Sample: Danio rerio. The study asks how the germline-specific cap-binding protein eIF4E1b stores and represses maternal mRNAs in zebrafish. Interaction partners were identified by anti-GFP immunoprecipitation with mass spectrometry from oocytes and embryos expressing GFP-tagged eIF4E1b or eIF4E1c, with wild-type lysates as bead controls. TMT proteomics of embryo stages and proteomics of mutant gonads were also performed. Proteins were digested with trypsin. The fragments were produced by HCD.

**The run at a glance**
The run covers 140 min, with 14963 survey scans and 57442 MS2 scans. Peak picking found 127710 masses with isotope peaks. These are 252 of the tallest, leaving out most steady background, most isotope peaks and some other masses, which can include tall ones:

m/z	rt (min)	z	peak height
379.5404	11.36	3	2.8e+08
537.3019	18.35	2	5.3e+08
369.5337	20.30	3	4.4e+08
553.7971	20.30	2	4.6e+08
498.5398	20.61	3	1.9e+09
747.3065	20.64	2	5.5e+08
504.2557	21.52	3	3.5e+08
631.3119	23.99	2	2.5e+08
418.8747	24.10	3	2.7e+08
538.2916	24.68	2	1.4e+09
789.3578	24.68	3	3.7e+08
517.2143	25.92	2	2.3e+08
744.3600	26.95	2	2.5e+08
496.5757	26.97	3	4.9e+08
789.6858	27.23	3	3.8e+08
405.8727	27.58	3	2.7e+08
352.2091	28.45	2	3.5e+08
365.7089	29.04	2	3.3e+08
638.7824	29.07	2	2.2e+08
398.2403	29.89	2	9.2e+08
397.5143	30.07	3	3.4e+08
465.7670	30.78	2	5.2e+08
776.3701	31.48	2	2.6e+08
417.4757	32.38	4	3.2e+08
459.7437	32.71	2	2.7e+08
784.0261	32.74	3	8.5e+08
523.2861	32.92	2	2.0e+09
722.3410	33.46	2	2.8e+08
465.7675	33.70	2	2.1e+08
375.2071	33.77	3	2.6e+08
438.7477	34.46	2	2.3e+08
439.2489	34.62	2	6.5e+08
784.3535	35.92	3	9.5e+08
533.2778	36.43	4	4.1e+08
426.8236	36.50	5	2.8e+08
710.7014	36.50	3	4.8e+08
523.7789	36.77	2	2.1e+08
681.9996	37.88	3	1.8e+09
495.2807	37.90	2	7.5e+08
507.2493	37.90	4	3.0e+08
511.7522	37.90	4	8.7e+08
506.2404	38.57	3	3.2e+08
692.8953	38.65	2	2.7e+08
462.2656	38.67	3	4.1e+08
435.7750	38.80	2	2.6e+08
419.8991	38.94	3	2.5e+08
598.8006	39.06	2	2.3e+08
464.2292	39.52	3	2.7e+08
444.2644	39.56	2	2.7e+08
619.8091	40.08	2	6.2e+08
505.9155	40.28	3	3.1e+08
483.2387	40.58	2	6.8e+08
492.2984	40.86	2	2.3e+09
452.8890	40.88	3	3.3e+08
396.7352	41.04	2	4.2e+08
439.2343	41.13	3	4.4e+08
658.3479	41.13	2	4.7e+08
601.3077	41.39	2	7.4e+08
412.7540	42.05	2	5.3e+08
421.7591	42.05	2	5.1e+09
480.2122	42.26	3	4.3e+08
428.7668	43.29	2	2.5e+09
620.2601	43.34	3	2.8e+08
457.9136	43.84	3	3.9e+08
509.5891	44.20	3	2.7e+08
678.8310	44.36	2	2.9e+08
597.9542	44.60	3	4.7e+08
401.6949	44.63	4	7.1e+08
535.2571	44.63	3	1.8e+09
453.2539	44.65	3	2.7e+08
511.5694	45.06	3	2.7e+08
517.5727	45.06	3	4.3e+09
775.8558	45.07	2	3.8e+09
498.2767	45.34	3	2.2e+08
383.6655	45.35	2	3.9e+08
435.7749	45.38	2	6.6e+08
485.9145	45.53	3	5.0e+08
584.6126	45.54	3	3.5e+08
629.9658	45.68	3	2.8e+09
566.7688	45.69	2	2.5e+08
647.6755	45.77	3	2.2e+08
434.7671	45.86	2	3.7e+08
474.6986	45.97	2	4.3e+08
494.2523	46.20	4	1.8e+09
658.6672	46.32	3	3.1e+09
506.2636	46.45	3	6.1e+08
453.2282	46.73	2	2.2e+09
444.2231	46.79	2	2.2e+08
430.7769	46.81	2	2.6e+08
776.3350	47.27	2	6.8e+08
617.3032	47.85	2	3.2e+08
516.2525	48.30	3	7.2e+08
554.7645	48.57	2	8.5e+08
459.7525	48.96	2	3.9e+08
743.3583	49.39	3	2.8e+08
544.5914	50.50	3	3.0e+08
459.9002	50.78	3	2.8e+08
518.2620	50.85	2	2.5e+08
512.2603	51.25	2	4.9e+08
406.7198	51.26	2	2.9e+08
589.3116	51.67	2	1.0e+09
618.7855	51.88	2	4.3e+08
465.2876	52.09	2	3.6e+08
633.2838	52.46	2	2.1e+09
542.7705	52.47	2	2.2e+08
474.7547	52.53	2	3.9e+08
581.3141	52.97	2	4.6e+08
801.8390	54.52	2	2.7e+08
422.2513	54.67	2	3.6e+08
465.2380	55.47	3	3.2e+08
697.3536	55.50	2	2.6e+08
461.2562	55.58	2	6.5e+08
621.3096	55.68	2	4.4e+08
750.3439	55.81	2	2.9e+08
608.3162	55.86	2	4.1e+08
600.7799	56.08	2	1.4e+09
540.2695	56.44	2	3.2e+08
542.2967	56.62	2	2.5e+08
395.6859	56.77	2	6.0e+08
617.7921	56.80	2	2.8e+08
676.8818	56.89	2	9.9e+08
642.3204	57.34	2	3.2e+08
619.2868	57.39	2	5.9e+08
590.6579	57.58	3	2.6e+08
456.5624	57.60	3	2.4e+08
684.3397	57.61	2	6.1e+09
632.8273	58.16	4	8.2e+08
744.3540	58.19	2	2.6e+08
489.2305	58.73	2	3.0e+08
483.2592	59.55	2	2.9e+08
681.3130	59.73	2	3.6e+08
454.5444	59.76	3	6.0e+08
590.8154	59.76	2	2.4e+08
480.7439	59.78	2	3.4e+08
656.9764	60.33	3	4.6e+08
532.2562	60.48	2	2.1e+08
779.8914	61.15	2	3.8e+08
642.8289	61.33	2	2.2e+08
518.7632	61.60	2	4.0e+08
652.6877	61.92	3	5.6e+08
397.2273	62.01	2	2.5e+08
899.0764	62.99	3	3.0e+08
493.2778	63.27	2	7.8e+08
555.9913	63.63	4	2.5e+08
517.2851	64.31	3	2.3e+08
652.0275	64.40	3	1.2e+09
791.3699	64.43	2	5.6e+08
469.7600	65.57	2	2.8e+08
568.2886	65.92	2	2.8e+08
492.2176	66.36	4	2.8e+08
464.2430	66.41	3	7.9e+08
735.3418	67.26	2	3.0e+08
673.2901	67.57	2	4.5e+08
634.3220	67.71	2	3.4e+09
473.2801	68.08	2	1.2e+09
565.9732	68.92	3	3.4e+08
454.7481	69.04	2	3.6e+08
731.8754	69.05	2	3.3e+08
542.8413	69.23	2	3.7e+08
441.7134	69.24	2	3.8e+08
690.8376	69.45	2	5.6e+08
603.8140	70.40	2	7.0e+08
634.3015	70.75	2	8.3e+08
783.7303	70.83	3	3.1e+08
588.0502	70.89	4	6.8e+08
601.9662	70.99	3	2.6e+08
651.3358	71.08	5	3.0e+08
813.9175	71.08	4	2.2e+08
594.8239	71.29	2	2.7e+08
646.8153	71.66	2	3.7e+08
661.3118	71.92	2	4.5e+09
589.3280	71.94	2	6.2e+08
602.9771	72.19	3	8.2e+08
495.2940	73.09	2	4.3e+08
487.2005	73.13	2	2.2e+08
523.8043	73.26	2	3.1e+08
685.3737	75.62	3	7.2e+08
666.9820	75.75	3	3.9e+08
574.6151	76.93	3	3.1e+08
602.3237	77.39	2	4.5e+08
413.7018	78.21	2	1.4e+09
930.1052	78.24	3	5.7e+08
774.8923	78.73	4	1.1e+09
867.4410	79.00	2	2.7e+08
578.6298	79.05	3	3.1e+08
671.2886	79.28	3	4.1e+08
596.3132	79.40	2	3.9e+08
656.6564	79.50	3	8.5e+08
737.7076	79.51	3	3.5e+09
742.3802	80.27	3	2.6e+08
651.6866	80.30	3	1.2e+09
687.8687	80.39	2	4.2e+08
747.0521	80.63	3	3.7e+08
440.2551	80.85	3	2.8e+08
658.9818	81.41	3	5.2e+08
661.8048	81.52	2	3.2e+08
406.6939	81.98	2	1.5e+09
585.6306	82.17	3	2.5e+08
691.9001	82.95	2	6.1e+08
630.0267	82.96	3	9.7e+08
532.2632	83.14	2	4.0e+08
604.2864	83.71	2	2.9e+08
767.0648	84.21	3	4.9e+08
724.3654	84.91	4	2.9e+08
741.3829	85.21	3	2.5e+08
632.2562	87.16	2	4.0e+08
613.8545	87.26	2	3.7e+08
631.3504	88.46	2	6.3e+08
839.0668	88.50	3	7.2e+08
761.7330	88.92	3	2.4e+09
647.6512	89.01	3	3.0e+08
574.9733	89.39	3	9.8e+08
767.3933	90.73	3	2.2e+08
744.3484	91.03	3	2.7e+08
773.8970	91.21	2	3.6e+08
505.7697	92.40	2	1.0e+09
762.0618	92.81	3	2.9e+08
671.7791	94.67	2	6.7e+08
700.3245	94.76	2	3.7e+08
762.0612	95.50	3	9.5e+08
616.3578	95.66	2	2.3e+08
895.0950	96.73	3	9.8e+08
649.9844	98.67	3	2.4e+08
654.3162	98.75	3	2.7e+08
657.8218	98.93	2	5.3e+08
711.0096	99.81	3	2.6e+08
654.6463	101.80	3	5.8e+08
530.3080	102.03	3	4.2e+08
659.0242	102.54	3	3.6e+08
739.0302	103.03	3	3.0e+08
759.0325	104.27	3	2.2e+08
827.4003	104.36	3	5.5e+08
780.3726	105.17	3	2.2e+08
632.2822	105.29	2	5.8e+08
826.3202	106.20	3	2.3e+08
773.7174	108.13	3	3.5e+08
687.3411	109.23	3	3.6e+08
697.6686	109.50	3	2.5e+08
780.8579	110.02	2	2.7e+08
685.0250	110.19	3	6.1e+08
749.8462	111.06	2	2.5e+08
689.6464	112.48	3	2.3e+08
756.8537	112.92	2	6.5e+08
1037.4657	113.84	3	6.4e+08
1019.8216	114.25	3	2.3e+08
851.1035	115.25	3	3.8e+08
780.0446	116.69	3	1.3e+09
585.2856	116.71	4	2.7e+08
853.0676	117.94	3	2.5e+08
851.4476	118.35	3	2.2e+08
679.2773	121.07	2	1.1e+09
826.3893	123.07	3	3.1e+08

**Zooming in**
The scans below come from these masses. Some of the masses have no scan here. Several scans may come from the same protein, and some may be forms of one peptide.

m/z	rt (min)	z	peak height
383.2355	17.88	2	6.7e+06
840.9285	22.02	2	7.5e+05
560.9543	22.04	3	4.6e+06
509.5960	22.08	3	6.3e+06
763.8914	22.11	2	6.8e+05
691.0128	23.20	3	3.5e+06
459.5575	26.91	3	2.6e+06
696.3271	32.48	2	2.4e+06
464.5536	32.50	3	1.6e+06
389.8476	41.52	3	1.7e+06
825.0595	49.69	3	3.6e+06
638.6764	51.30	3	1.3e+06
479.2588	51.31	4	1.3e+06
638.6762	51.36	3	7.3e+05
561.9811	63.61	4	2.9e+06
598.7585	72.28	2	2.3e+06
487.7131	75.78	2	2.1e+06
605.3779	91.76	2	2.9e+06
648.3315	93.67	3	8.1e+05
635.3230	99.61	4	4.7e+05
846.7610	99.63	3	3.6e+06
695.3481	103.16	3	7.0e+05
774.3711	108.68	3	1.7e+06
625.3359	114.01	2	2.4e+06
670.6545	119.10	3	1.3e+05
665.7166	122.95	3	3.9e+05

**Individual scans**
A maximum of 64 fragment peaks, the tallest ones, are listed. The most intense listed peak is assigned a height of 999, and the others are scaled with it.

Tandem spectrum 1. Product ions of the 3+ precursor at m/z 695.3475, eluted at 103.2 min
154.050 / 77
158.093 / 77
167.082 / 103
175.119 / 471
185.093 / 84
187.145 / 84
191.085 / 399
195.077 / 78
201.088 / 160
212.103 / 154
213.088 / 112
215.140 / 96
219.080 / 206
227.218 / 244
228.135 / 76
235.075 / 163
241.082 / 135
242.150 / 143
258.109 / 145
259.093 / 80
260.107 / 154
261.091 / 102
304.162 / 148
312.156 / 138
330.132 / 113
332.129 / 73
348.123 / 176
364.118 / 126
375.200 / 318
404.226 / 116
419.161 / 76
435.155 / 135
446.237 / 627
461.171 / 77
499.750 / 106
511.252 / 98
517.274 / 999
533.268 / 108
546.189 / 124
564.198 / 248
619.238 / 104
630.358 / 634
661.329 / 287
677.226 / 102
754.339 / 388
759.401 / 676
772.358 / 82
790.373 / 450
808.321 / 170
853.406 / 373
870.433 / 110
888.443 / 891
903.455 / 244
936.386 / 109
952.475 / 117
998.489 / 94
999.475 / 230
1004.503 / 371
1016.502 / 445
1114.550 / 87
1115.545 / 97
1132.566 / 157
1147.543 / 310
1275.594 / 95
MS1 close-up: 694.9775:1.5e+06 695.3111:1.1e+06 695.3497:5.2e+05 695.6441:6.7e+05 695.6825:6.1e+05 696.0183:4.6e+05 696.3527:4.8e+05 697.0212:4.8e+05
Ions assigned:
175.119,y1
404.226,y3
533.268,y4
661.329,y5
790.373,y6
903.455,y7
1004.503,y8
1132.566,y9
213.088,b2
312.156,b3
511.252,b5
754.339,b8
853.406,b9
952.475,b10
158.093,y1-NH3
772.358,y6-H2O
1114.550,y9-H2O
1115.545,y9-NH3
195.077,b2-H2O
185.093,a2
Sequence: DPVAQGDAVVQTLEQETQR (almost certain, 99%)
Further peaks fit a co-eluting peptide: SM(+15.99)EAEMIQMQEELAAAER, 3+, precursor 694.98. Ions: b2 235.075, y2 304.162, b3 364.118, y3 375.200, b4 435.155, y4 446.237, y5 517.274, b5 564.198, y6 630.358, y7 759.401, b7 808.321, y8 888.443, b8 936.386, y9 1016.502, y10 1147.543, y11 1275.594

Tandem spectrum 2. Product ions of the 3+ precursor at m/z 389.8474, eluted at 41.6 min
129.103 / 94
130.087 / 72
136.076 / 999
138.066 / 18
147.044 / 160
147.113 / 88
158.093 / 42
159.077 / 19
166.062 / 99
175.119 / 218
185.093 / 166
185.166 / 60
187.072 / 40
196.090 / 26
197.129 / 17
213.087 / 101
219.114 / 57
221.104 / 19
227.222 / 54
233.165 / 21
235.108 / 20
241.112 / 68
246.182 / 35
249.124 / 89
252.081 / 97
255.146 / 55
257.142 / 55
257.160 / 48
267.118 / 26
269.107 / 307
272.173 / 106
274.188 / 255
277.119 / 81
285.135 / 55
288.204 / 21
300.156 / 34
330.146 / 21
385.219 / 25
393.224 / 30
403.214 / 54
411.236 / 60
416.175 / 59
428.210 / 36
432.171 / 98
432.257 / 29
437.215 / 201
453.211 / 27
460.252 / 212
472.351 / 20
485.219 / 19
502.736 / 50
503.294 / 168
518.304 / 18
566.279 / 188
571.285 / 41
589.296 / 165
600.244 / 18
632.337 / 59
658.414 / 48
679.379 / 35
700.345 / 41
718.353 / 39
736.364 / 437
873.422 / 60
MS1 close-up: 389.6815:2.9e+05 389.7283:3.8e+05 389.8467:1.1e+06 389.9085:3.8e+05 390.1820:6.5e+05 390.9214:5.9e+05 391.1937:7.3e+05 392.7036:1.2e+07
Ions assigned:
175.119,y1
274.188,y2
460.252,y4
589.296,y5
736.364,y6
873.422,y7
437.215,y7(2+)
502.736,y8(2+)
432.171,b3
158.093,y1-NH3
257.160,y2-NH3
385.219,y3-H2O
571.285,y5-H2O
718.353,y6-H2O
428.210,y7-H2O(2+)
267.118,a2
159.077,internal-EG-CO
187.072,internal-EG
241.112,internal-MH-CO
249.124,internal-FE-CO
257.142,internal-HF-CO
269.107,internal-MH
277.119,internal-FE
285.135,internal-HF
416.175,internal-MHF
136.076,imm Y
Sequence: YMHFEGEVR (almost certain, 99%)

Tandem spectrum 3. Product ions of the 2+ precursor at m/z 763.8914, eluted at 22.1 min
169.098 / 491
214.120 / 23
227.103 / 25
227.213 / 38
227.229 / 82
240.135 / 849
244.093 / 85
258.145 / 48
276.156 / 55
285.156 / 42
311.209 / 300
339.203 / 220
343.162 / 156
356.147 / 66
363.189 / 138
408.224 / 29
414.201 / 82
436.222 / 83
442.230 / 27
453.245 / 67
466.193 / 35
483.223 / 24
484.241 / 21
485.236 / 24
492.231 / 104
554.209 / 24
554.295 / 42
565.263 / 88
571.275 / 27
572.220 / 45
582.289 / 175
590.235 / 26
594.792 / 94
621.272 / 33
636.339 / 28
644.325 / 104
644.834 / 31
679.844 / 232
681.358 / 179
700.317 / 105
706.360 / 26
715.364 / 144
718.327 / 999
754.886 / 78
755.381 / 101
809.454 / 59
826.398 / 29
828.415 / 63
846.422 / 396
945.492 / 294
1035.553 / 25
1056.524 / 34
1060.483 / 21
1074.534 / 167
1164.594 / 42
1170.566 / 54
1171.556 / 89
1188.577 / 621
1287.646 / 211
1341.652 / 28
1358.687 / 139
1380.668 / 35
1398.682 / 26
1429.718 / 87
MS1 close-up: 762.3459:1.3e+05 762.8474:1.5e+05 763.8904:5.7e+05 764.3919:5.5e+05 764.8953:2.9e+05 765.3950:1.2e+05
Ions assigned:
276.156,y2
363.189,y3
492.231,y4
621.272,y5
718.327,y6
846.422,y7
945.492,y8
1074.534,y9
1188.577,y10
594.792,y10(2+)
1287.646,y11
644.325,y11(2+)
1358.687,y12
679.844,y12(2+)
1429.718,y13
715.364,y13(2+)
169.098,b2
240.135,b3
339.203,b4
453.245,b5
582.289,b6
681.358,b7
809.454,b8
1035.553,b10
1164.594,b11
1380.668,b13
258.145,y2-H2O
700.317,y6-H2O
828.415,y7-H2O
1056.524,y9-H2O
1170.566,y10-H2O
1171.556,y10-NH3
1341.652,y12-NH3
706.360,y13-H2O(2+)
436.222,b5-NH3
565.263,b6-NH3
311.209,a4
554.295,a6
754.886,parent-H2O(2+)
755.381,parent-NH3(2+)
214.120,internal-VN
227.103,internal-PE
244.093,internal-NE
285.156,internal-AVN
343.162,internal-VNE
356.147,internal-PEE
414.201,internal-AVNE
442.230,internal-VNEV
484.241,internal-KPEE
572.220,internal-PEESE
Sequence: PAAVNEVKPEESEK (almost certain, 99%)

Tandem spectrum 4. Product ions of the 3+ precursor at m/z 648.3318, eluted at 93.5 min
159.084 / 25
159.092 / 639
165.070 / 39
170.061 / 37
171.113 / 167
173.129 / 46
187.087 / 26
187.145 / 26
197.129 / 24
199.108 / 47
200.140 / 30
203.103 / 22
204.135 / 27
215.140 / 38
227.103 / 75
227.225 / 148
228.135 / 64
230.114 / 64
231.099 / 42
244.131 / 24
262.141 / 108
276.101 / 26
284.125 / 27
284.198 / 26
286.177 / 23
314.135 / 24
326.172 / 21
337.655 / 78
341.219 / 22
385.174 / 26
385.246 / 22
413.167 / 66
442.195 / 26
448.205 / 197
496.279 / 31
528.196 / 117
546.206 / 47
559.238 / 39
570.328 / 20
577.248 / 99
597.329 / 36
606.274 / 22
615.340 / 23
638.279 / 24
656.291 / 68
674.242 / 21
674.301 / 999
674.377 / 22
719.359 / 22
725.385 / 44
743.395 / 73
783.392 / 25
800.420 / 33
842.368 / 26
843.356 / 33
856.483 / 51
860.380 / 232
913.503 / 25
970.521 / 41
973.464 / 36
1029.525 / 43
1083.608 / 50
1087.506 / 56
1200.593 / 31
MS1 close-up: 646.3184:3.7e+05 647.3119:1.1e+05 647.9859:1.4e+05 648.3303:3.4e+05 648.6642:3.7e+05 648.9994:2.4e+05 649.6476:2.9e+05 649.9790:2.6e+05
Ions assigned:
262.141,y2
448.205,y4
577.248,y5
674.301,y6
337.655,y6(2+)
860.380,y7
973.464,y8
1087.506,y9
1200.593,y10
171.113,b2
284.198,b3
385.246,b4
615.340,b6
743.395,b7
856.483,b8
970.521,b9
1083.608,b10
244.131,y2-H2O
559.238,y5-H2O
656.291,y6-H2O
842.368,y7-H2O
843.356,y7-NH3
496.279,b5-H2O
597.329,b6-H2O
725.385,b7-H2O
187.145,internal-LT-CO
197.129,internal-LT-H2O
199.108,internal-PE-CO
200.140,internal-LN-CO
203.103,internal-TE-CO
215.140,internal-LT
227.103,internal-PE
228.135,internal-LN
230.114,internal-TQ
231.099,internal-TE
284.125,internal-PEG
286.177,internal-ALT
341.219,internal-LNL
413.167,internal-PEGE
528.196,internal-PEGED
159.092,imm W
Sequence: VALTETQLNLWPEGEDK (almost certain, 99%)

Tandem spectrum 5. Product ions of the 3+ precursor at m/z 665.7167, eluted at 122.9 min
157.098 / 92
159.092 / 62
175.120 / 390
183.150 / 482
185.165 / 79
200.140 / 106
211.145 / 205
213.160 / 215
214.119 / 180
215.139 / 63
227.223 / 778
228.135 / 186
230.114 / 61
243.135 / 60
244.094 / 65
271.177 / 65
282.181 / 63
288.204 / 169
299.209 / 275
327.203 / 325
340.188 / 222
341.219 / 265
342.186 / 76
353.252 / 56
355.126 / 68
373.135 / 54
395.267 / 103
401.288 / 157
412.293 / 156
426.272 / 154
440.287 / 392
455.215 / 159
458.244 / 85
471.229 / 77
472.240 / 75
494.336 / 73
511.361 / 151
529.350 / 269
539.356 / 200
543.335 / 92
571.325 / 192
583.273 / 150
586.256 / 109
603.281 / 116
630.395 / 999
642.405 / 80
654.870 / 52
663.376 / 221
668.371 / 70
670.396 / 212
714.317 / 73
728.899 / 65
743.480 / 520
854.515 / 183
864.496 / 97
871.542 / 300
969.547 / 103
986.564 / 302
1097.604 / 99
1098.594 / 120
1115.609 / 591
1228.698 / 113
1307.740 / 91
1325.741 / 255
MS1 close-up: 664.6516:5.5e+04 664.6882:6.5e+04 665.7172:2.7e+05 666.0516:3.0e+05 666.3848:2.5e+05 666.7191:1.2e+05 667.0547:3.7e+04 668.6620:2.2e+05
Ions assigned:
175.120,y1
288.204,y2
401.288,y3
529.350,y4
630.395,y5
743.480,y6
871.542,y7
986.564,y8
1115.609,y9
1228.698,y10
1325.741,y11
663.376,y11(2+)
728.899,y12(2+)
157.098,b2
214.119,b3
327.203,b4
440.287,b5
539.356,b6
670.396,b7
271.177,y2-NH3
854.515,y7-NH3
969.547,y8-NH3
1097.604,y9-H2O
1307.740,y11-H2O
299.209,a4
412.293,a5
511.361,a6
642.405,a7
183.150,internal-PI-CO
185.165,internal-LV-CO
211.145,internal-PI
213.160,internal-LV
215.139,internal-LT
228.135,internal-GGI
230.114,internal-TQ
243.135,internal-IE
244.094,internal-DQ
340.188,internal-PIE
341.219,internal-GGIL
342.186,internal-MPI
355.126,internal-EDQ-H2O
373.135,internal-EDQ
455.215,internal-PIED
471.229,internal-MPIE
583.273,internal-PIEDQ
Sequence: VGGILVMPIEDQLTQIIR (almost certain, 99%)

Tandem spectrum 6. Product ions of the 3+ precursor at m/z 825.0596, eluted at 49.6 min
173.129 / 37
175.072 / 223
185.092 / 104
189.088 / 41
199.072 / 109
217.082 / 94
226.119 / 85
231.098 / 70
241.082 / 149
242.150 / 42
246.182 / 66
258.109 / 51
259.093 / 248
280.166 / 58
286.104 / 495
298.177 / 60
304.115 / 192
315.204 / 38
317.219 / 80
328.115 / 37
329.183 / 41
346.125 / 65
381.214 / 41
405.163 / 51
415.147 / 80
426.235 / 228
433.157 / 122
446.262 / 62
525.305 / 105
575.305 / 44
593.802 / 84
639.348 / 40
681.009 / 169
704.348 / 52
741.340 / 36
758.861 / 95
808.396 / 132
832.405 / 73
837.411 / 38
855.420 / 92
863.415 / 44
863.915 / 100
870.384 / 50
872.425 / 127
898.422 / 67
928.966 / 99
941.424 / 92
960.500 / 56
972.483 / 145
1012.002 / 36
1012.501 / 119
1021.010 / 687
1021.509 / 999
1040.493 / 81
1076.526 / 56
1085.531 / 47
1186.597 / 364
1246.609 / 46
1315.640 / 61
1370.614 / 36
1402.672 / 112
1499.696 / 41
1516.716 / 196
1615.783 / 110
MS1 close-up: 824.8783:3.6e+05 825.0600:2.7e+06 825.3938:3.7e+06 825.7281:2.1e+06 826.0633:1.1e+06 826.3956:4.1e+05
Ions assigned:
246.182,y2
317.219,y3
446.262,y4
575.305,y5
704.348,y6
832.405,y7
960.500,y8
1186.597,y10
593.802,y10(2+)
1315.640,y11
1402.672,y12
1516.716,y13
758.861,y13(2+)
1615.783,y14
808.396,y14(2+)
872.425,y15(2+)
928.966,y16(2+)
972.483,y17(2+)
1021.010,y18(2+)
1085.531,y19(2+)
175.072,b2
304.115,b3
433.157,b4
1499.696,y13-NH3
863.415,y15-H2O(2+)
863.915,y15-NH3(2+)
1012.002,y18-H2O(2+)
1012.501,y18-NH3(2+)
1076.526,y19-H2O(2+)
286.104,b3-H2O
415.147,b4-H2O
941.424,b17-NH3(2+)
405.163,a4
185.092,internal-PS
189.088,internal-SE-CO
199.072,internal-SE-H2O
217.082,internal-SE
231.098,internal-EE-CO
241.082,internal-EE-H2O
242.150,internal-LQ
258.109,internal-QE
259.093,internal-EE
280.166,internal-PSL-H2O
298.177,internal-PSL
328.115,internal-SEE-H2O
329.183,internal-SLQ
346.125,internal-SEE
426.235,internal-PSLQ
525.305,internal-PSLQV
639.348,internal-PSLQVN
741.340,internal-PEKQEE
1021.509,y18(2+) 13C
Sequence: SSEEPSLQVNSEPEKQEEEAVK (almost certain, 99%)

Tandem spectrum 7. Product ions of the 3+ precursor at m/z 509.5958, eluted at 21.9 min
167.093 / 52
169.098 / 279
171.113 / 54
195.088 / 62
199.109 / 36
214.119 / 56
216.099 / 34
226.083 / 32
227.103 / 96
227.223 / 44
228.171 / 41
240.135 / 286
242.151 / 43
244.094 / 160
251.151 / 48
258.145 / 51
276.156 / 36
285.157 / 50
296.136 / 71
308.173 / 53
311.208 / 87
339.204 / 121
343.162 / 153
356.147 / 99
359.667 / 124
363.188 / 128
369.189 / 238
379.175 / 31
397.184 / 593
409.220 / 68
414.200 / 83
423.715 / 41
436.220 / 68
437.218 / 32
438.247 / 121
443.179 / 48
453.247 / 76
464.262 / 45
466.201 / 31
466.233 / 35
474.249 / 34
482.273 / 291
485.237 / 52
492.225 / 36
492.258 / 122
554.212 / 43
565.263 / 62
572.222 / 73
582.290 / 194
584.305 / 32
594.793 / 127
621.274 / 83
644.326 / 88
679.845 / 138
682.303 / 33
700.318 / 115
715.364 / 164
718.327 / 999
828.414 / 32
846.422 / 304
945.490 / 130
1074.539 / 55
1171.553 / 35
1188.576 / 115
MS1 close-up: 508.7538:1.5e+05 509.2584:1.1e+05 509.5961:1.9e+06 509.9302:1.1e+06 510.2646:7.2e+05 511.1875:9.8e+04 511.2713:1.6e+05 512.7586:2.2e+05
Same neutral mass as scan 3, in a different charge state and at about the same time. Shared peaks include that scan's y7, y8, y9, y10, y10(2+), y11(2+), y12(2+) and y13(2+).
Ions assigned:
276.156,y2
363.188,y3
621.274,y5
718.327,y6
359.667,y6(2+)
846.422,y7
423.715,y7(2+)
945.490,y8
1074.539,y9
1188.576,y10
594.793,y10(2+)
644.326,y11(2+)
679.845,y12(2+)
715.364,y13(2+)
169.098,b2
240.135,b3
339.204,b4
453.247,b5
582.290,b6
258.145,y2-H2O
700.318,y6-H2O
828.414,y7-H2O
1171.553,y10-NH3
436.220,b5-NH3
565.263,b6-NH3
311.208,a4
171.113,internal-AV
199.109,internal-PE-CO
214.119,internal-VN
216.099,internal-NE-CO
226.083,internal-NE-H2O
227.103,internal-PE
228.171,internal-VK
242.151,internal-AAV
244.094,internal-NE
285.157,internal-AVN
343.162,internal-VNE
356.147,internal-PEE
414.200,internal-AVNE
443.179,internal-PEES
572.222,internal-PEESE
Sequence: PAAVNEVKPEESEK (almost certain, 99%)

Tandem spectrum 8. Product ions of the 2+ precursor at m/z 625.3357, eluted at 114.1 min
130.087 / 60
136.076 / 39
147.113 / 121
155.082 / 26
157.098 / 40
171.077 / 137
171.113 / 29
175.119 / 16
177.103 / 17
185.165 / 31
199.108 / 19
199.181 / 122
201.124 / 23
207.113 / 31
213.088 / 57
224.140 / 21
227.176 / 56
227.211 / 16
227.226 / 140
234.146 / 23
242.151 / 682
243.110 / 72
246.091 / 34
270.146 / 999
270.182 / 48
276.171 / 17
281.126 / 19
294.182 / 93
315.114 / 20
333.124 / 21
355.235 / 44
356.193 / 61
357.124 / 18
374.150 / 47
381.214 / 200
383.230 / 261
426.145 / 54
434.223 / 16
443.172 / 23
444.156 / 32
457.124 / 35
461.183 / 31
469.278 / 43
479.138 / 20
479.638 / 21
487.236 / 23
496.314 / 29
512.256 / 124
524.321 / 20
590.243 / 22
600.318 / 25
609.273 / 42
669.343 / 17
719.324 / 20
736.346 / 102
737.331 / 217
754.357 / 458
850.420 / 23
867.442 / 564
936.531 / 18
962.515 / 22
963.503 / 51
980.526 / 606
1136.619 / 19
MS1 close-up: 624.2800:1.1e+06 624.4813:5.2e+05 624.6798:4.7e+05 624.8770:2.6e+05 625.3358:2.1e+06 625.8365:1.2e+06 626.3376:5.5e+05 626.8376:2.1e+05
Ions assigned:
147.113,y1
294.182,y2
381.214,y3
512.256,y4
754.357,y6
867.442,y7
434.223,y7(2+)
980.526,y8
1136.619,y10
171.077,b2
270.146,b3
383.230,b4
496.314,b5
130.087,y1-NH3
276.171,y2-H2O
609.273,y5-NH3
736.346,y6-H2O
737.331,y6-NH3
850.420,y7-NH3
962.515,y8-H2O
963.503,y8-NH3
242.151,a3
355.235,a4
157.098,internal-GV
199.181,internal-LI-CO
227.176,internal-LI
243.110,internal-QN
246.091,internal-NM
270.182,internal-GVL
315.114,internal-NMS-H2O
333.124,internal-NMS
356.193,internal-IQN
374.150,internal-QNM
461.183,internal-QNMS
469.278,internal-LIQN
487.236,internal-IQNM
Sequence: (+42.01)-AGVLIQNMSFK (almost certain, 99%)

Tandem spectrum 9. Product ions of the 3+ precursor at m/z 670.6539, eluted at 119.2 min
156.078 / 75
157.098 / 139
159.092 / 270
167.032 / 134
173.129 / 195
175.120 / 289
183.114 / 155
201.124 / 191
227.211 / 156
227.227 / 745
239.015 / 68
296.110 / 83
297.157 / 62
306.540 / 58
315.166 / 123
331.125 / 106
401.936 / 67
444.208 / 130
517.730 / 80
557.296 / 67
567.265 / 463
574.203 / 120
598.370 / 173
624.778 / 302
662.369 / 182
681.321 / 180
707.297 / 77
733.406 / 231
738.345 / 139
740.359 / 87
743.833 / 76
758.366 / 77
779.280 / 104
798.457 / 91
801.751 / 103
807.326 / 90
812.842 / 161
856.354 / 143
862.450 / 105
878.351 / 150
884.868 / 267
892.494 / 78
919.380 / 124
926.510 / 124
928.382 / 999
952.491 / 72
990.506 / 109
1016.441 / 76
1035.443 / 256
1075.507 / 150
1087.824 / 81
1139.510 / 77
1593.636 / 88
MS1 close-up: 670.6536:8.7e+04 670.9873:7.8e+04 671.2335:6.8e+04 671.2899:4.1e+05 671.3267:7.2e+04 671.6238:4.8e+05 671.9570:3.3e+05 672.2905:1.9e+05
Ions assigned:
175.120,y1
662.369,y6
733.406,y7
862.450,y8
990.506,y9
1139.510,y10
201.124,b2
444.208,b5
557.296,b6
758.366,b8
598.370,y6-CH4SO
926.510,y9-CH4SO
1075.507,y10-CH4SO
183.114,b2-H2O
740.359,b8-H2O
173.129,a2
297.157,internal-INS-H2O
315.166,internal-INS
331.125,internal-SGAD
Sequence: ISGADINSIC[+45.9877]QEAGM[+15.9949]LAVR (highly likely, 90%)

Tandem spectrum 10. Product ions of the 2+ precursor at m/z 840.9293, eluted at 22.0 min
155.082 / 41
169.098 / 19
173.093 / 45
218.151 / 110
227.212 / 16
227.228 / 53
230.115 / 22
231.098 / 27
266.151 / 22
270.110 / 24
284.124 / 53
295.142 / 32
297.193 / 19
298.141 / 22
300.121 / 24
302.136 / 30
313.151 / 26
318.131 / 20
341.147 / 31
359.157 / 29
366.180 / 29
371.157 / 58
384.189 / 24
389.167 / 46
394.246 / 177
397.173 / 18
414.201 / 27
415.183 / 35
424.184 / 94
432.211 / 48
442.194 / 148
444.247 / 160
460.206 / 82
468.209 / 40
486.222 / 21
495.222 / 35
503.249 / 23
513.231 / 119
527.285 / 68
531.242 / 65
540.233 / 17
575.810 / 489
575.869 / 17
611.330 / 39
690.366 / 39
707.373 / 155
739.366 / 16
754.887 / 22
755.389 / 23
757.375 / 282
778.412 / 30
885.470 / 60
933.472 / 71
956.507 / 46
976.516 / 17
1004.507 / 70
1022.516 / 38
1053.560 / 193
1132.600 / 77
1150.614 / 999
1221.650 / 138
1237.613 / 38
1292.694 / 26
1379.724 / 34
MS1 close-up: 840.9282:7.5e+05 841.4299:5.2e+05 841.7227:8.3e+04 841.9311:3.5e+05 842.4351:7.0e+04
Ions assigned:
218.151,y2
444.247,y4
757.375,y7
885.470,y8
956.507,y9
1053.560,y10
527.285,y10(2+)
1150.614,y11
575.810,y11(2+)
1221.650,y12
611.330,y12(2+)
1292.694,y13
1379.724,y14
690.366,y14(2+)
754.887,y15(2+)
173.093,b2
302.136,b3
389.167,b4
460.206,b5
531.242,b6
1237.613,b13
739.366,y7-H2O
1132.600,y11-H2O
155.082,b2-H2O
284.124,b3-H2O
371.157,b4-H2O
442.194,b5-H2O
513.231,b6-H2O
1004.507,b11-NH3
432.211,a5
503.249,a6
169.098,internal-AP
230.115,internal-SAA
231.098,internal-TE
266.151,internal-APP
297.193,internal-PAK
298.141,internal-PEA
300.121,internal-TES-H2O
318.131,internal-TES
359.157,internal-ESAA
394.246,internal-PPAK
540.233,internal-PSEPE
755.389,y15(2+) 13C
Sequence: ATESAAPPAKPSEPEAK (almost certain, 99%)

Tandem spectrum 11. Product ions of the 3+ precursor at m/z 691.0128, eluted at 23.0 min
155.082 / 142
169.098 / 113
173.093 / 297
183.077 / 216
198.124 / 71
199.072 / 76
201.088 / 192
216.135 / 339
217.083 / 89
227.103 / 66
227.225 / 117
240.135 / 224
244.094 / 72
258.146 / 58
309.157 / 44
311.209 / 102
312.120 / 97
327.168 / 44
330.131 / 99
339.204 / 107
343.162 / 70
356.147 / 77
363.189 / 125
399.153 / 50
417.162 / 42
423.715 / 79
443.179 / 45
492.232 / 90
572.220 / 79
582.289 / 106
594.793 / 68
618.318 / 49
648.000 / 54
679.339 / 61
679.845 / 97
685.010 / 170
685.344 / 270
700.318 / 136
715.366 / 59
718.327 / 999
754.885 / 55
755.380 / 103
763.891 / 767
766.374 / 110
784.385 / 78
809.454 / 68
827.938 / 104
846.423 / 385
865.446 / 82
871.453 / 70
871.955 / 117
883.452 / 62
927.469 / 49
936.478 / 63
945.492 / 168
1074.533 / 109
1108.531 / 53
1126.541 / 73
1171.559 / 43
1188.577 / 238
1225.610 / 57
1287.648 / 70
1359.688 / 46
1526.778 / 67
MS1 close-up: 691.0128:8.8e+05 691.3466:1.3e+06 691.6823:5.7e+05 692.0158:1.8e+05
Ions assigned: -
Sequence: no confident match

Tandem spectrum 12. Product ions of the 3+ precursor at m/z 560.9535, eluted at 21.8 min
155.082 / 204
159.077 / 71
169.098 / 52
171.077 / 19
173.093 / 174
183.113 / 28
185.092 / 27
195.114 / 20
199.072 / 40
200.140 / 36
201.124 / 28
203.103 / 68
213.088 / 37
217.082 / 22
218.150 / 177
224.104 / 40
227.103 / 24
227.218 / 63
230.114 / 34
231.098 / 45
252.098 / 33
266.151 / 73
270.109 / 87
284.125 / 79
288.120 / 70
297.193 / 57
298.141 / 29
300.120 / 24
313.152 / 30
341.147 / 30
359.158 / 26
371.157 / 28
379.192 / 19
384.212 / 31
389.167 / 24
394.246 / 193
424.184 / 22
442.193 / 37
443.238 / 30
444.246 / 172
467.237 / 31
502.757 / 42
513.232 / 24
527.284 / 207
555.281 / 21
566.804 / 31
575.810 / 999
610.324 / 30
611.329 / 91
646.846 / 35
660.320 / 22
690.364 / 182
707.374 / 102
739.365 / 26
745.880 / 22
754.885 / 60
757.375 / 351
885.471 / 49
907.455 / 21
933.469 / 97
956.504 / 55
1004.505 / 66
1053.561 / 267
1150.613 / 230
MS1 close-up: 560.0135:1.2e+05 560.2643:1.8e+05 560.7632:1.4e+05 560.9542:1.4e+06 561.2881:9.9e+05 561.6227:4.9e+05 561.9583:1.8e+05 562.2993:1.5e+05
Same neutral mass as scan 10, in a different charge state and at about the same time. Shared peaks include that scan's y9, y10, y10(2+), y11, y11(2+), y12(2+), y14(2+) and y15(2+).
Ions assigned:
218.150,y2
444.246,y4
660.320,y6
757.375,y7
379.192,y7(2+)
885.471,y8
443.238,y8(2+)
956.504,y9
1053.561,y10
527.284,y10(2+)
1150.613,y11
575.810,y11(2+)
611.329,y12(2+)
646.846,y13(2+)
690.364,y14(2+)
754.885,y15(2+)
173.093,b2
389.167,b4
200.140,y2-H2O
201.124,y2-NH3
739.365,y7-H2O
566.804,y11-H2O(2+)
745.880,y15-H2O(2+)
155.082,b2-H2O
284.125,b3-H2O
371.157,b4-H2O
442.193,b5-H2O
513.232,b6-H2O
907.455,b10-NH3
1004.505,b11-NH3
502.757,b11-NH3(2+)
555.281,parent-NH3(3+)
159.077,internal-SA
169.098,internal-AP
185.092,internal-PS
195.114,internal-PP
199.072,internal-ES-H2O
203.103,internal-TE-CO
213.088,internal-TE-H2O
217.082,internal-ES
227.103,internal-EP
230.114,internal-SAA
231.098,internal-TE
266.151,internal-APP
270.109,internal-ESA-H2O
288.120,internal-ESA
297.193,internal-PAK
298.141,internal-PEA
359.158,internal-ESAA
394.246,internal-PPAK
610.324,internal-PAKPSE
Sequence: ATESAAPPAKPSEPEAK (almost certain, 99%)

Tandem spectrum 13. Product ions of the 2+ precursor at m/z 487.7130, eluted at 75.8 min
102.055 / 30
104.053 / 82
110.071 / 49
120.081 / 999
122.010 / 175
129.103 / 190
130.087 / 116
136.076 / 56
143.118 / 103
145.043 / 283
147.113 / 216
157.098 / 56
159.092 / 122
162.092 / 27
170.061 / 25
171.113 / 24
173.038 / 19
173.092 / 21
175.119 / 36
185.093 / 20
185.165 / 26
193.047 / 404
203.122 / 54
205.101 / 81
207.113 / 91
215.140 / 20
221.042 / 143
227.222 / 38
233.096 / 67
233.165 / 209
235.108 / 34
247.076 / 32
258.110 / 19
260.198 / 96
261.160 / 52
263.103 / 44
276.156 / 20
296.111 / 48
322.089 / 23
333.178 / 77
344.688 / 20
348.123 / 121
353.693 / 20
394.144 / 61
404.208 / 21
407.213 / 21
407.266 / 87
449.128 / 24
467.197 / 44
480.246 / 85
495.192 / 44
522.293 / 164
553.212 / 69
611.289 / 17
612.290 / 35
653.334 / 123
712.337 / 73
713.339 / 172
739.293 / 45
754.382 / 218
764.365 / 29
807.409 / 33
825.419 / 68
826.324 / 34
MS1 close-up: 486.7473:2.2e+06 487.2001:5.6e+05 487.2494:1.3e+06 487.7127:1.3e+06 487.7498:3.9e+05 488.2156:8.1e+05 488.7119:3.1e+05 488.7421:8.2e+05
Ions assigned:
147.113,y1
260.198,y2
407.266,y3
522.293,y4
653.334,y5
754.382,y6
825.419,y7
221.042,b2
322.089,b3
129.103,y1-H2O
130.087,y1-NH3
807.409,y7-H2O
404.208,y7-H2O(2+)
122.010,a1
193.047,a2
173.092,internal-AT
205.101,internal-TM-CO
233.096,internal-TM
233.165,internal-FL-CO
235.108,internal-DF-CO
247.076,internal-MD
261.160,internal-FL
263.103,internal-DF
348.123,internal-TMD
394.144,internal-MDF
495.192,internal-TMDF
104.053,imm M
120.081,imm F
Sequence: C[+45.9877]ATMDFLK (highly likely, 90%)

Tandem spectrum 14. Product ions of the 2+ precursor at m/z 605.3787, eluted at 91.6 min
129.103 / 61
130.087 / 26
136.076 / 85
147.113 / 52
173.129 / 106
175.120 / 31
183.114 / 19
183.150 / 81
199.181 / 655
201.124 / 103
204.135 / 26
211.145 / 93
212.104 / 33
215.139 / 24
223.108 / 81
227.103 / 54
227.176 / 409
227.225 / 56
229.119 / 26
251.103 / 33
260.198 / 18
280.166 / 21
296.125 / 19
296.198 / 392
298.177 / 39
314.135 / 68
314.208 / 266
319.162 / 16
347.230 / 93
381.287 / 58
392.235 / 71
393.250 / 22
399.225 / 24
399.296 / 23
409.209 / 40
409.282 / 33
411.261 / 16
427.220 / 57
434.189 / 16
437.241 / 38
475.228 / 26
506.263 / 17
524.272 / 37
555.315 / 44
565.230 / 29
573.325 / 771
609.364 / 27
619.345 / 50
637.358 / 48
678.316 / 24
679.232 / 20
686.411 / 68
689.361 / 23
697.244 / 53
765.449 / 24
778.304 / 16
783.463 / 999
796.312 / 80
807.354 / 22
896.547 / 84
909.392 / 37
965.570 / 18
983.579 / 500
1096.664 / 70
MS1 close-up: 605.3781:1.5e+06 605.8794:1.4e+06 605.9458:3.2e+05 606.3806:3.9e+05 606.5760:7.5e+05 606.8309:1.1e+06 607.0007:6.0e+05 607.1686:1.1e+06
Ions assigned:
147.113,y1
260.198,y2
347.230,y3
573.325,y5
686.411,y6
783.463,y7
392.235,y7(2+)
896.547,y8
983.579,y9
1096.664,y10
227.176,b2
314.208,b3
129.103,y1-H2O
130.087,y1-NH3
555.315,y5-H2O
765.449,y7-H2O
965.570,y9-H2O
296.198,b3-H2O
409.282,b4-H2O
199.181,a2
173.129,internal-LS-CO
183.114,internal-LS-H2O
183.150,internal-LP-CO
201.124,internal-LS
211.145,internal-LP
227.103,internal-PE
280.166,internal-SLP-H2O
296.125,internal-PES-H2O
298.177,internal-SLP
314.135,internal-PES
411.261,internal-LSLP
427.220,internal-LPES
437.241,internal-PLPE
524.272,internal-PLPES
637.358,internal-PLPESL
Sequence: ILSLPLPESLK (almost certain, 99%)

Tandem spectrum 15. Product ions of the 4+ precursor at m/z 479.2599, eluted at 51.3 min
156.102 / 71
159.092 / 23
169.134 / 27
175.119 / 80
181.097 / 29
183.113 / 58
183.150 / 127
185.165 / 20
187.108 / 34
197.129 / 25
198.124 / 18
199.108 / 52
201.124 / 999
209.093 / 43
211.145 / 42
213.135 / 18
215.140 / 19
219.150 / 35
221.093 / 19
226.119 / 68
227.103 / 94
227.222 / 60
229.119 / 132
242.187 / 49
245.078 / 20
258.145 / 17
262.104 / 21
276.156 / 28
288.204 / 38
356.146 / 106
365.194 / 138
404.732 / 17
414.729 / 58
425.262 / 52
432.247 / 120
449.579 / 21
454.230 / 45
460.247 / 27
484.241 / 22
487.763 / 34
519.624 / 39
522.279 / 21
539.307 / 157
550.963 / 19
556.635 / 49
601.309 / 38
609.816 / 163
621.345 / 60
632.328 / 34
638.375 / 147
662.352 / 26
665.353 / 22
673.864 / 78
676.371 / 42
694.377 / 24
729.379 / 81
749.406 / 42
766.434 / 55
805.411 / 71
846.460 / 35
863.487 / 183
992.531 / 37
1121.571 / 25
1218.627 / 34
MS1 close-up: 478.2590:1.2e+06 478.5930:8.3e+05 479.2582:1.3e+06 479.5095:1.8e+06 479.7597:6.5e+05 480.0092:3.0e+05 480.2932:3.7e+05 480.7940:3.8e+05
Ions assigned:
175.119,y1
288.204,y2
425.262,y3
213.135,y3(2+)
539.307,y4
638.375,y5
766.434,y6
863.487,y7
432.247,y7(2+)
992.531,y8
1121.571,y9
1218.627,y10
609.816,y10(2+)
673.864,y11(2+)
449.579,y11(3+)
519.624,y13(3+)
229.119,b2
522.279,y4-NH3
621.345,y5-NH3
749.406,y6-NH3
846.460,y7-NH3
487.763,y8-H2O(2+)
601.309,y10-NH3(2+)
665.353,y11-NH3(2+)
201.124,a2
183.150,internal-PI-CO
198.124,internal-PQ-CO
199.108,internal-EP-CO
209.093,internal-EP-H2O
211.145,internal-PI
226.119,internal-PQ
227.103,internal-EP
242.187,internal-IK
356.146,internal-PEE
365.194,internal-NHL
454.230,internal-EPQV
484.241,internal-KPEE
694.377,internal-PIKPEE
Sequence: DIEPIKPEEPQVNHLR (almost certain, 99%)

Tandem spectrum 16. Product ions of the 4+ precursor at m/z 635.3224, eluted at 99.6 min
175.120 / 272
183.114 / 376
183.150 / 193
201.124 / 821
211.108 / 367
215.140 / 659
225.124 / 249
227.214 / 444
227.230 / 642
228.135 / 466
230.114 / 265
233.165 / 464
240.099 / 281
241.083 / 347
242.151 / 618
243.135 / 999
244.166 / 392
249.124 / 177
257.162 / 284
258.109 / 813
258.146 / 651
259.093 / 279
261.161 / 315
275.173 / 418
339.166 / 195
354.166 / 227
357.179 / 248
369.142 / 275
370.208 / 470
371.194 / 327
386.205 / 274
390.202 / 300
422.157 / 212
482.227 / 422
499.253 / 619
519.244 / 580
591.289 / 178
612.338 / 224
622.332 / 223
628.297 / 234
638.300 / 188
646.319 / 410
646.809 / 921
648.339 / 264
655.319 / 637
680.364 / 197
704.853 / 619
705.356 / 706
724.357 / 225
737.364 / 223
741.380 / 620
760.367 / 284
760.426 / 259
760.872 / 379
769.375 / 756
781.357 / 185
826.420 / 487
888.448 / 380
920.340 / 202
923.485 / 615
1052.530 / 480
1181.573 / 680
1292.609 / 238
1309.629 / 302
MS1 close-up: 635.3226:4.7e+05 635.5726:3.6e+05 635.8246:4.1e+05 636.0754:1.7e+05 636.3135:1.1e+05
Ions assigned:
275.173,y2
519.244,y4
760.426,y6
923.485,y7
1052.530,y8
1181.573,y9
591.289,y9(2+)
1309.629,y10
655.319,y10(2+)
704.853,y11(2+)
769.375,y12(2+)
242.151,b2
370.208,b3
499.253,b4
612.338,b5
741.380,b6
888.448,b7
257.162,y2-H2O
258.146,y2-NH3
386.205,y3-H2O
1292.609,y10-NH3
646.319,y10-H2O(2+)
646.809,y10-NH3(2+)
760.367,y12-H2O(2+)
225.124,b2-NH3
482.227,b4-NH3
724.357,b6-NH3
215.140,internal-EL-CO
228.135,internal-VQ
230.114,internal-QE-CO
233.165,internal-FL-CO
240.099,internal-QE-H2O
241.083,internal-EE-H2O
243.135,internal-EL
258.109,internal-QE
259.093,internal-EE
261.161,internal-FL
339.166,internal-EVQ-H2O
357.179,internal-EVQ
371.194,internal-QEL
390.202,internal-LEF
422.157,internal-EEY
705.356,y11(2+) 13C
760.872,y12-H2O(2+) 13C
Sequence: LQQELEFLEVQEEYIKDEQK (almost certain, 99%)

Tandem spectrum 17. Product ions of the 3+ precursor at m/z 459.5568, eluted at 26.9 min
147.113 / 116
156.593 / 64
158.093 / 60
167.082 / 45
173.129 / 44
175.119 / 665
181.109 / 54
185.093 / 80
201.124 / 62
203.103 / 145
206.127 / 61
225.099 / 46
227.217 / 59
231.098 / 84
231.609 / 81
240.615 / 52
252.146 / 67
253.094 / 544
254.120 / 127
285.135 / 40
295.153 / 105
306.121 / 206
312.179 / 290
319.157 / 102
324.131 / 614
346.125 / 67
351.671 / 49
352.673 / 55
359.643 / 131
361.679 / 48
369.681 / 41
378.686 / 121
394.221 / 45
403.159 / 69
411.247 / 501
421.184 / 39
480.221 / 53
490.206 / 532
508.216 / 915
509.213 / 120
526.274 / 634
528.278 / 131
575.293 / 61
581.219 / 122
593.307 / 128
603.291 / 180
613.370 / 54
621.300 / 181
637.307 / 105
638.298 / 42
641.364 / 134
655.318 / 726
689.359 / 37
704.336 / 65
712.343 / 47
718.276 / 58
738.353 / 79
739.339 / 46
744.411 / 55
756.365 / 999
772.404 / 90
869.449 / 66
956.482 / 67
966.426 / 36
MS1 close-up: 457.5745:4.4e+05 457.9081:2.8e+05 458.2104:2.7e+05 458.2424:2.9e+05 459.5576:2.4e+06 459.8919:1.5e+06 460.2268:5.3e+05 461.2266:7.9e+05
Ions assigned:
175.119,y1
312.179,y2
156.593,y2(2+)
411.247,y3
206.127,y3(2+)
526.274,y4
655.318,y5
756.365,y6
378.686,y6(2+)
869.449,y7
956.482,y8
253.094,b2
324.131,b3
421.184,b4
508.216,b5
621.300,b6
361.679,b7(2+)
966.426,b9
158.093,y1-NH3
295.153,y2-NH3
394.221,y3-NH3
637.307,y5-H2O
319.157,y5-H2O(2+)
738.353,y6-H2O
739.339,y6-NH3
369.681,y6-H2O(2+)
306.121,b3-H2O
490.206,b5-H2O
603.291,b6-H2O
704.336,b7-H2O
352.673,b7-H2O(2+)
225.099,a2
480.221,a5
593.307,a6
167.082,internal-PS-H2O
173.129,internal-SI-CO
185.093,internal-PS
201.124,internal-SI
203.103,internal-TE-CO
231.098,internal-TE
346.125,internal-TED
Sequence: HDAPSITEDVHR (almost certain, 99%)

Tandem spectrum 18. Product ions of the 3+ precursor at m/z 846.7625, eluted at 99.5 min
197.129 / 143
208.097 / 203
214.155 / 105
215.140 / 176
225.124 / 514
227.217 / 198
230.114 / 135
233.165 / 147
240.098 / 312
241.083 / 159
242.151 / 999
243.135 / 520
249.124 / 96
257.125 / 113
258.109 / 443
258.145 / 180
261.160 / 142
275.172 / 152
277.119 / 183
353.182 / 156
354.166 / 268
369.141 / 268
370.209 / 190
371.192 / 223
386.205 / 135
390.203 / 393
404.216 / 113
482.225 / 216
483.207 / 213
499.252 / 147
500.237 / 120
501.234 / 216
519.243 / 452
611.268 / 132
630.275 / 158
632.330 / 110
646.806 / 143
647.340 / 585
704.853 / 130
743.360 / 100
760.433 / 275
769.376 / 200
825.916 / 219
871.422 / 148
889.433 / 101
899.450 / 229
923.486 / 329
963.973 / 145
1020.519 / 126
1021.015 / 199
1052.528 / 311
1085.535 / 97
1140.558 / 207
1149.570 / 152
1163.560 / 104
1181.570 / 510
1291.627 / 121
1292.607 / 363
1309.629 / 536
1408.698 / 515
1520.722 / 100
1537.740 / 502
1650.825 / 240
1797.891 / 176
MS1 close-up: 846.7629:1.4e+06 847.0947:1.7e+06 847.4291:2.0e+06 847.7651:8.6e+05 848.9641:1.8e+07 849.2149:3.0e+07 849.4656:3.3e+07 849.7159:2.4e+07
Same neutral mass as scan 16, at another charge and at about the same time. Recurring here: that scan's y2, y4, y7, y8, y9, y10, y11(2+) and y12(2+).
Ions assigned:
275.172,y2
404.216,y3
519.243,y4
647.340,y5
923.486,y7
1052.528,y8
1181.570,y9
1309.629,y10
1408.698,y11
704.853,y11(2+)
1537.740,y12
769.376,y12(2+)
1650.825,y13
825.916,y13(2+)
1797.891,y14
899.450,y14(2+)
963.973,y15(2+)
1020.519,y16(2+)
242.151,b2
370.209,b3
499.252,b4
258.145,y2-NH3
386.205,y3-H2O
501.234,y4-H2O
1163.560,y9-H2O
1291.627,y10-H2O
1292.607,y10-NH3
646.806,y10-NH3(2+)
1520.722,y12-NH3
1140.558,y18-NH3(2+)
225.124,b2-NH3
353.182,b3-NH3
482.225,b4-NH3
871.422,b7-NH3
214.155,a2
215.140,internal-EL-CO
230.114,internal-QE-CO
233.165,internal-FL-CO
240.098,internal-QE-H2O
243.135,internal-EL
249.124,internal-EF-CO
257.125,internal-QQ
258.109,internal-QE
261.160,internal-FL
277.119,internal-EF
371.192,internal-QEL
390.203,internal-LEF
500.237,internal-QELE
1021.015,y16(2+) 13C
Sequence: LQQELEFLEVQEEYIKDEQK (almost certain, 99%)

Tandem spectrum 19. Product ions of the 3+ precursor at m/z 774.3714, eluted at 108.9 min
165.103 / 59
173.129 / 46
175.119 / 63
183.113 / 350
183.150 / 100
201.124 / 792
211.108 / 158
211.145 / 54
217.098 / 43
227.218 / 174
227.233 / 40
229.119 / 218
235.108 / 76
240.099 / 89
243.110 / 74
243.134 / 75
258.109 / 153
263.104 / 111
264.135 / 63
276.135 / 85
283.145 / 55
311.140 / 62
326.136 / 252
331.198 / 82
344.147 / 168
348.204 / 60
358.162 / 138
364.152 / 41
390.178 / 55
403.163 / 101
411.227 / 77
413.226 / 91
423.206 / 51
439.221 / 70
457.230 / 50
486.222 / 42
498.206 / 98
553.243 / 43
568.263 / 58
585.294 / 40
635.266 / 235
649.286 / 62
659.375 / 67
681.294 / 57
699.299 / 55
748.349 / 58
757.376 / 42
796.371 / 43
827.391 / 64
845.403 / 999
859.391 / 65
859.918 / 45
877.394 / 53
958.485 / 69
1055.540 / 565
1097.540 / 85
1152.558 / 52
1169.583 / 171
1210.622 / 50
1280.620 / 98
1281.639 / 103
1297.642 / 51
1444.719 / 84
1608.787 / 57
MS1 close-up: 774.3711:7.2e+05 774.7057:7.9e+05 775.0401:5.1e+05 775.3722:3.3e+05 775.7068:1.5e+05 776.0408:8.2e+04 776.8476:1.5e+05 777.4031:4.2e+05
Ions assigned:
498.206,y4
635.266,y5
748.349,y6
845.403,y7
423.206,y7(2+)
958.485,y8
1055.540,y9
1169.583,y10
585.294,y10(2+)
1297.642,y11
1444.719,y12
229.119,b2
344.147,b3
457.230,b4
877.394,b7
331.198,y3-H2O
827.391,y7-H2O
1152.558,y10-NH3
1280.620,y11-NH3
211.108,b2-H2O
326.136,b3-H2O
439.221,b4-H2O
568.263,b5-H2O
859.391,b7-H2O
201.124,a2
183.150,internal-PL-CO
211.145,internal-PL
240.099,internal-EQ-H2O
243.110,internal-QN
243.134,internal-LE
258.109,internal-EQ
276.135,internal-FQ
283.145,internal-YF-CO
311.140,internal-YF
348.204,internal-PLH
358.162,internal-DLE
390.178,internal-FQN
486.222,internal-DLEQ
553.243,internal-YFQN
699.299,internal-PLHC[+45.9877]TT
Sequence: EVDLEQYFQNPLPLHC[+45.9877]TTK (highly likely, 90%)

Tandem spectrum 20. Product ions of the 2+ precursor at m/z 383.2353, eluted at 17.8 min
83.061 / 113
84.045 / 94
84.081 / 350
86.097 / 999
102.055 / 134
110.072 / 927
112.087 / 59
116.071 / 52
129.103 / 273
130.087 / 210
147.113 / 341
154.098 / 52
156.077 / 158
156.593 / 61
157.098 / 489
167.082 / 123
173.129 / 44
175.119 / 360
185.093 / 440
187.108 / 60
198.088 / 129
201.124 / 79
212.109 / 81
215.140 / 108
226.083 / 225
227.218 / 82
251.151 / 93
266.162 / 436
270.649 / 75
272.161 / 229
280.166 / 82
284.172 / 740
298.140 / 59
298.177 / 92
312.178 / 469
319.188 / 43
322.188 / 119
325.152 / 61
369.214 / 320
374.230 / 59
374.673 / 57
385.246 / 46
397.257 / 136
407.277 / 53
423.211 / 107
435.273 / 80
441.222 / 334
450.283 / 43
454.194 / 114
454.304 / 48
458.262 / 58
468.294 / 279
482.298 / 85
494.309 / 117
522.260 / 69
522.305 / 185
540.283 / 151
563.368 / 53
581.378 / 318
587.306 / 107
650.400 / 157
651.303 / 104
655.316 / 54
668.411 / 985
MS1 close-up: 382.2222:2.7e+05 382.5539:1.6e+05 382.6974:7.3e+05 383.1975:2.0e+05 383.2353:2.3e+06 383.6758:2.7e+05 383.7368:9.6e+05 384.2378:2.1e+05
Ions assigned:
147.113,y1
284.172,y2
397.257,y3
468.294,y4
581.378,y5
668.411,y6
185.093,b2
298.177,b3
369.214,b4
482.298,b5
129.103,y1-H2O
130.087,y1-NH3
266.162,y2-H2O
450.283,y4-H2O
650.400,y6-H2O
167.082,b2-H2O
280.166,b3-H2O
157.098,a2
454.304,a5
374.230,parent-H2O(2+)
173.129,internal-SI-CO
201.124,internal-SI
251.151,internal-IH
272.161,internal-SIA
322.188,internal-AIH
385.246,internal-SIAI
435.273,internal-IAIH
84.081,imm K-NH3
86.097,imm L/I
110.072,imm H
Sequence: PSIAIHK (highly likely, 90%)

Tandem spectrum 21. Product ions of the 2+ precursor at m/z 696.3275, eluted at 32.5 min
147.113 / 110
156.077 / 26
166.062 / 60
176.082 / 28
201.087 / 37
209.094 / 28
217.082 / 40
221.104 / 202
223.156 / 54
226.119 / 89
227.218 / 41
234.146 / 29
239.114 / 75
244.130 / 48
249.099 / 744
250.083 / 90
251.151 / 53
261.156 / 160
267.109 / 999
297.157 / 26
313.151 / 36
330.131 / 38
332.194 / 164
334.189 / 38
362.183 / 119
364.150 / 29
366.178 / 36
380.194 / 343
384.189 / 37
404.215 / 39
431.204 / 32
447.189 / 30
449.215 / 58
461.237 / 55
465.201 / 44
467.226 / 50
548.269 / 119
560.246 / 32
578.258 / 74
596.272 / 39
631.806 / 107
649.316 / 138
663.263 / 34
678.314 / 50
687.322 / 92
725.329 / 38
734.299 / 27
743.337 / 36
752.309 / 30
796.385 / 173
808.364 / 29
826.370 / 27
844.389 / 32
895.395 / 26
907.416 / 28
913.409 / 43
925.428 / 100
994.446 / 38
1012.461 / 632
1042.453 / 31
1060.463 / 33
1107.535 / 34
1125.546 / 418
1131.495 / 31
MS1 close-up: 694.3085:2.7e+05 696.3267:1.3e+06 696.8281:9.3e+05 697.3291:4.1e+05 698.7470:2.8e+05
Ions assigned:
147.113,y1
261.156,y2
332.194,y3
461.237,y4
548.269,y5
649.316,y6
796.385,y7
925.428,y8
1012.461,y9
1125.546,y10
631.806,y11(2+)
267.109,b2
380.194,b3
467.226,b4
596.272,b5
743.337,b6
844.389,b7
1060.463,b9
1131.495,b10
244.130,y2-NH3
907.416,y8-H2O
994.446,y9-H2O
1107.535,y10-H2O
249.099,b2-H2O
362.183,b3-H2O
449.215,b4-H2O
578.258,b5-H2O
725.329,b6-H2O
826.370,b7-H2O
913.409,b8-H2O
1042.453,b9-H2O
239.114,a2
687.322,parent-H2O(2+)
201.087,internal-EA
217.082,internal-SE
223.156,internal-HI-CO
251.151,internal-HI
364.150,internal-SEF
465.201,internal-SEFT
Sequence: EHISEFTSEANK (almost certain, 99%)

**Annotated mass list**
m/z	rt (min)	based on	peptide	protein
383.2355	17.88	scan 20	PSIAIHK	-
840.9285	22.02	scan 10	ATESAAPPAKPSEPEAK	cnp
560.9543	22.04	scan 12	ATESAAPPAKPSEPEAK	cnp
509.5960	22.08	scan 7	PAAVNEVKPEESEK	cnp
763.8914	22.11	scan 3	PAAVNEVKPEESEK	cnp
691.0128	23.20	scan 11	unassigned	-
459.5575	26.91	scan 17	HDAPSITEDVHR	ndufaf4
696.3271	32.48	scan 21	EHISEFTSEANK	cnp
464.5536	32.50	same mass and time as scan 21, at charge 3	EHISEFTSEANK	cnp
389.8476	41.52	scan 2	YMHFEGEVR	lgals2a
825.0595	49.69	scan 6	SSEEPSLQVNSEPEKQEEEAVK	cnp
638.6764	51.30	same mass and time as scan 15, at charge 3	DIEPIKPEEPQVNHLR	pcmtd1
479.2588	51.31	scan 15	DIEPIKPEEPQVNHLR	pcmtd1
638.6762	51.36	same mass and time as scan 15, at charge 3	DIEPIKPEEPQVNHLR	pcmtd1
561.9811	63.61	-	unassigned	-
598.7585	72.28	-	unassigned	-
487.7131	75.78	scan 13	C[+45.9877]ATMDFLK	cnp
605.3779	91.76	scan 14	ILSLPLPESLK	pcmtd1
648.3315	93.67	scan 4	VALTETQLNLWPEGEDK	cnp
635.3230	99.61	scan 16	LQQELEFLEVQEEYIKDEQK	psmc4
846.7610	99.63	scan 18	LQQELEFLEVQEEYIKDEQK	psmc4
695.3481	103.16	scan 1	DPVAQGDAVVQTLEQETQR	ndufaf4
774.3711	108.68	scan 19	EVDLEQYFQNPLPLHC[+45.9877]TTK	cnp
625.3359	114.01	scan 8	(+42.01)-AGVLIQNMSFK	lgals2a
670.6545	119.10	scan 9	ISGADINSIC[+45.9877]QEAGM[+15.9949]LAVR	psmc4
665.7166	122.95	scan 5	VGGILVMPIEDQLTQIIR	pcmtd1

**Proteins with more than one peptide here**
- Scans 1 and 17: 2 peptides of NADH dehydrogenase [ubiquinone] 1 alpha subcomplex assembly factor 4 (ndufaf4, E7FDX3). These scans cover residues 44-55 and 73-91 of its 179 residues.
- Scans 2 and 8: 2 peptides of Galectin (lgals2a, Q6IQI2). These scans cover residues 2-12 and 119-127 of its 134 residues.
- Scans 3, 4, 6, 7, 10, 12, 13, 19 and 21: 7 peptides of 2',3'-cyclic-nucleotide 3'-phosphodiesterase (cnp, A0AC58J1L0). These scans cover residues 68-84, 100-121, 138-151, 205-212, 222-252 and 297-313 of its 424 residues.
- Scans 5, 14 and 15: 3 peptides of Protein-L-isoaspartate O-methyltransferase domain-containing protein 1 isoform X1 (pcmtd1, A0AC58IPH1). These scans cover residues 183-200, 322-337 and 340-350 of its 359 residues.
- Scans 9, 16 and 18: 2 peptides of 26S proteasome regulatory subunit 6B (psmc4, B0R1D0). These scans cover residues 47-66 and 370-388 of its 418 residues.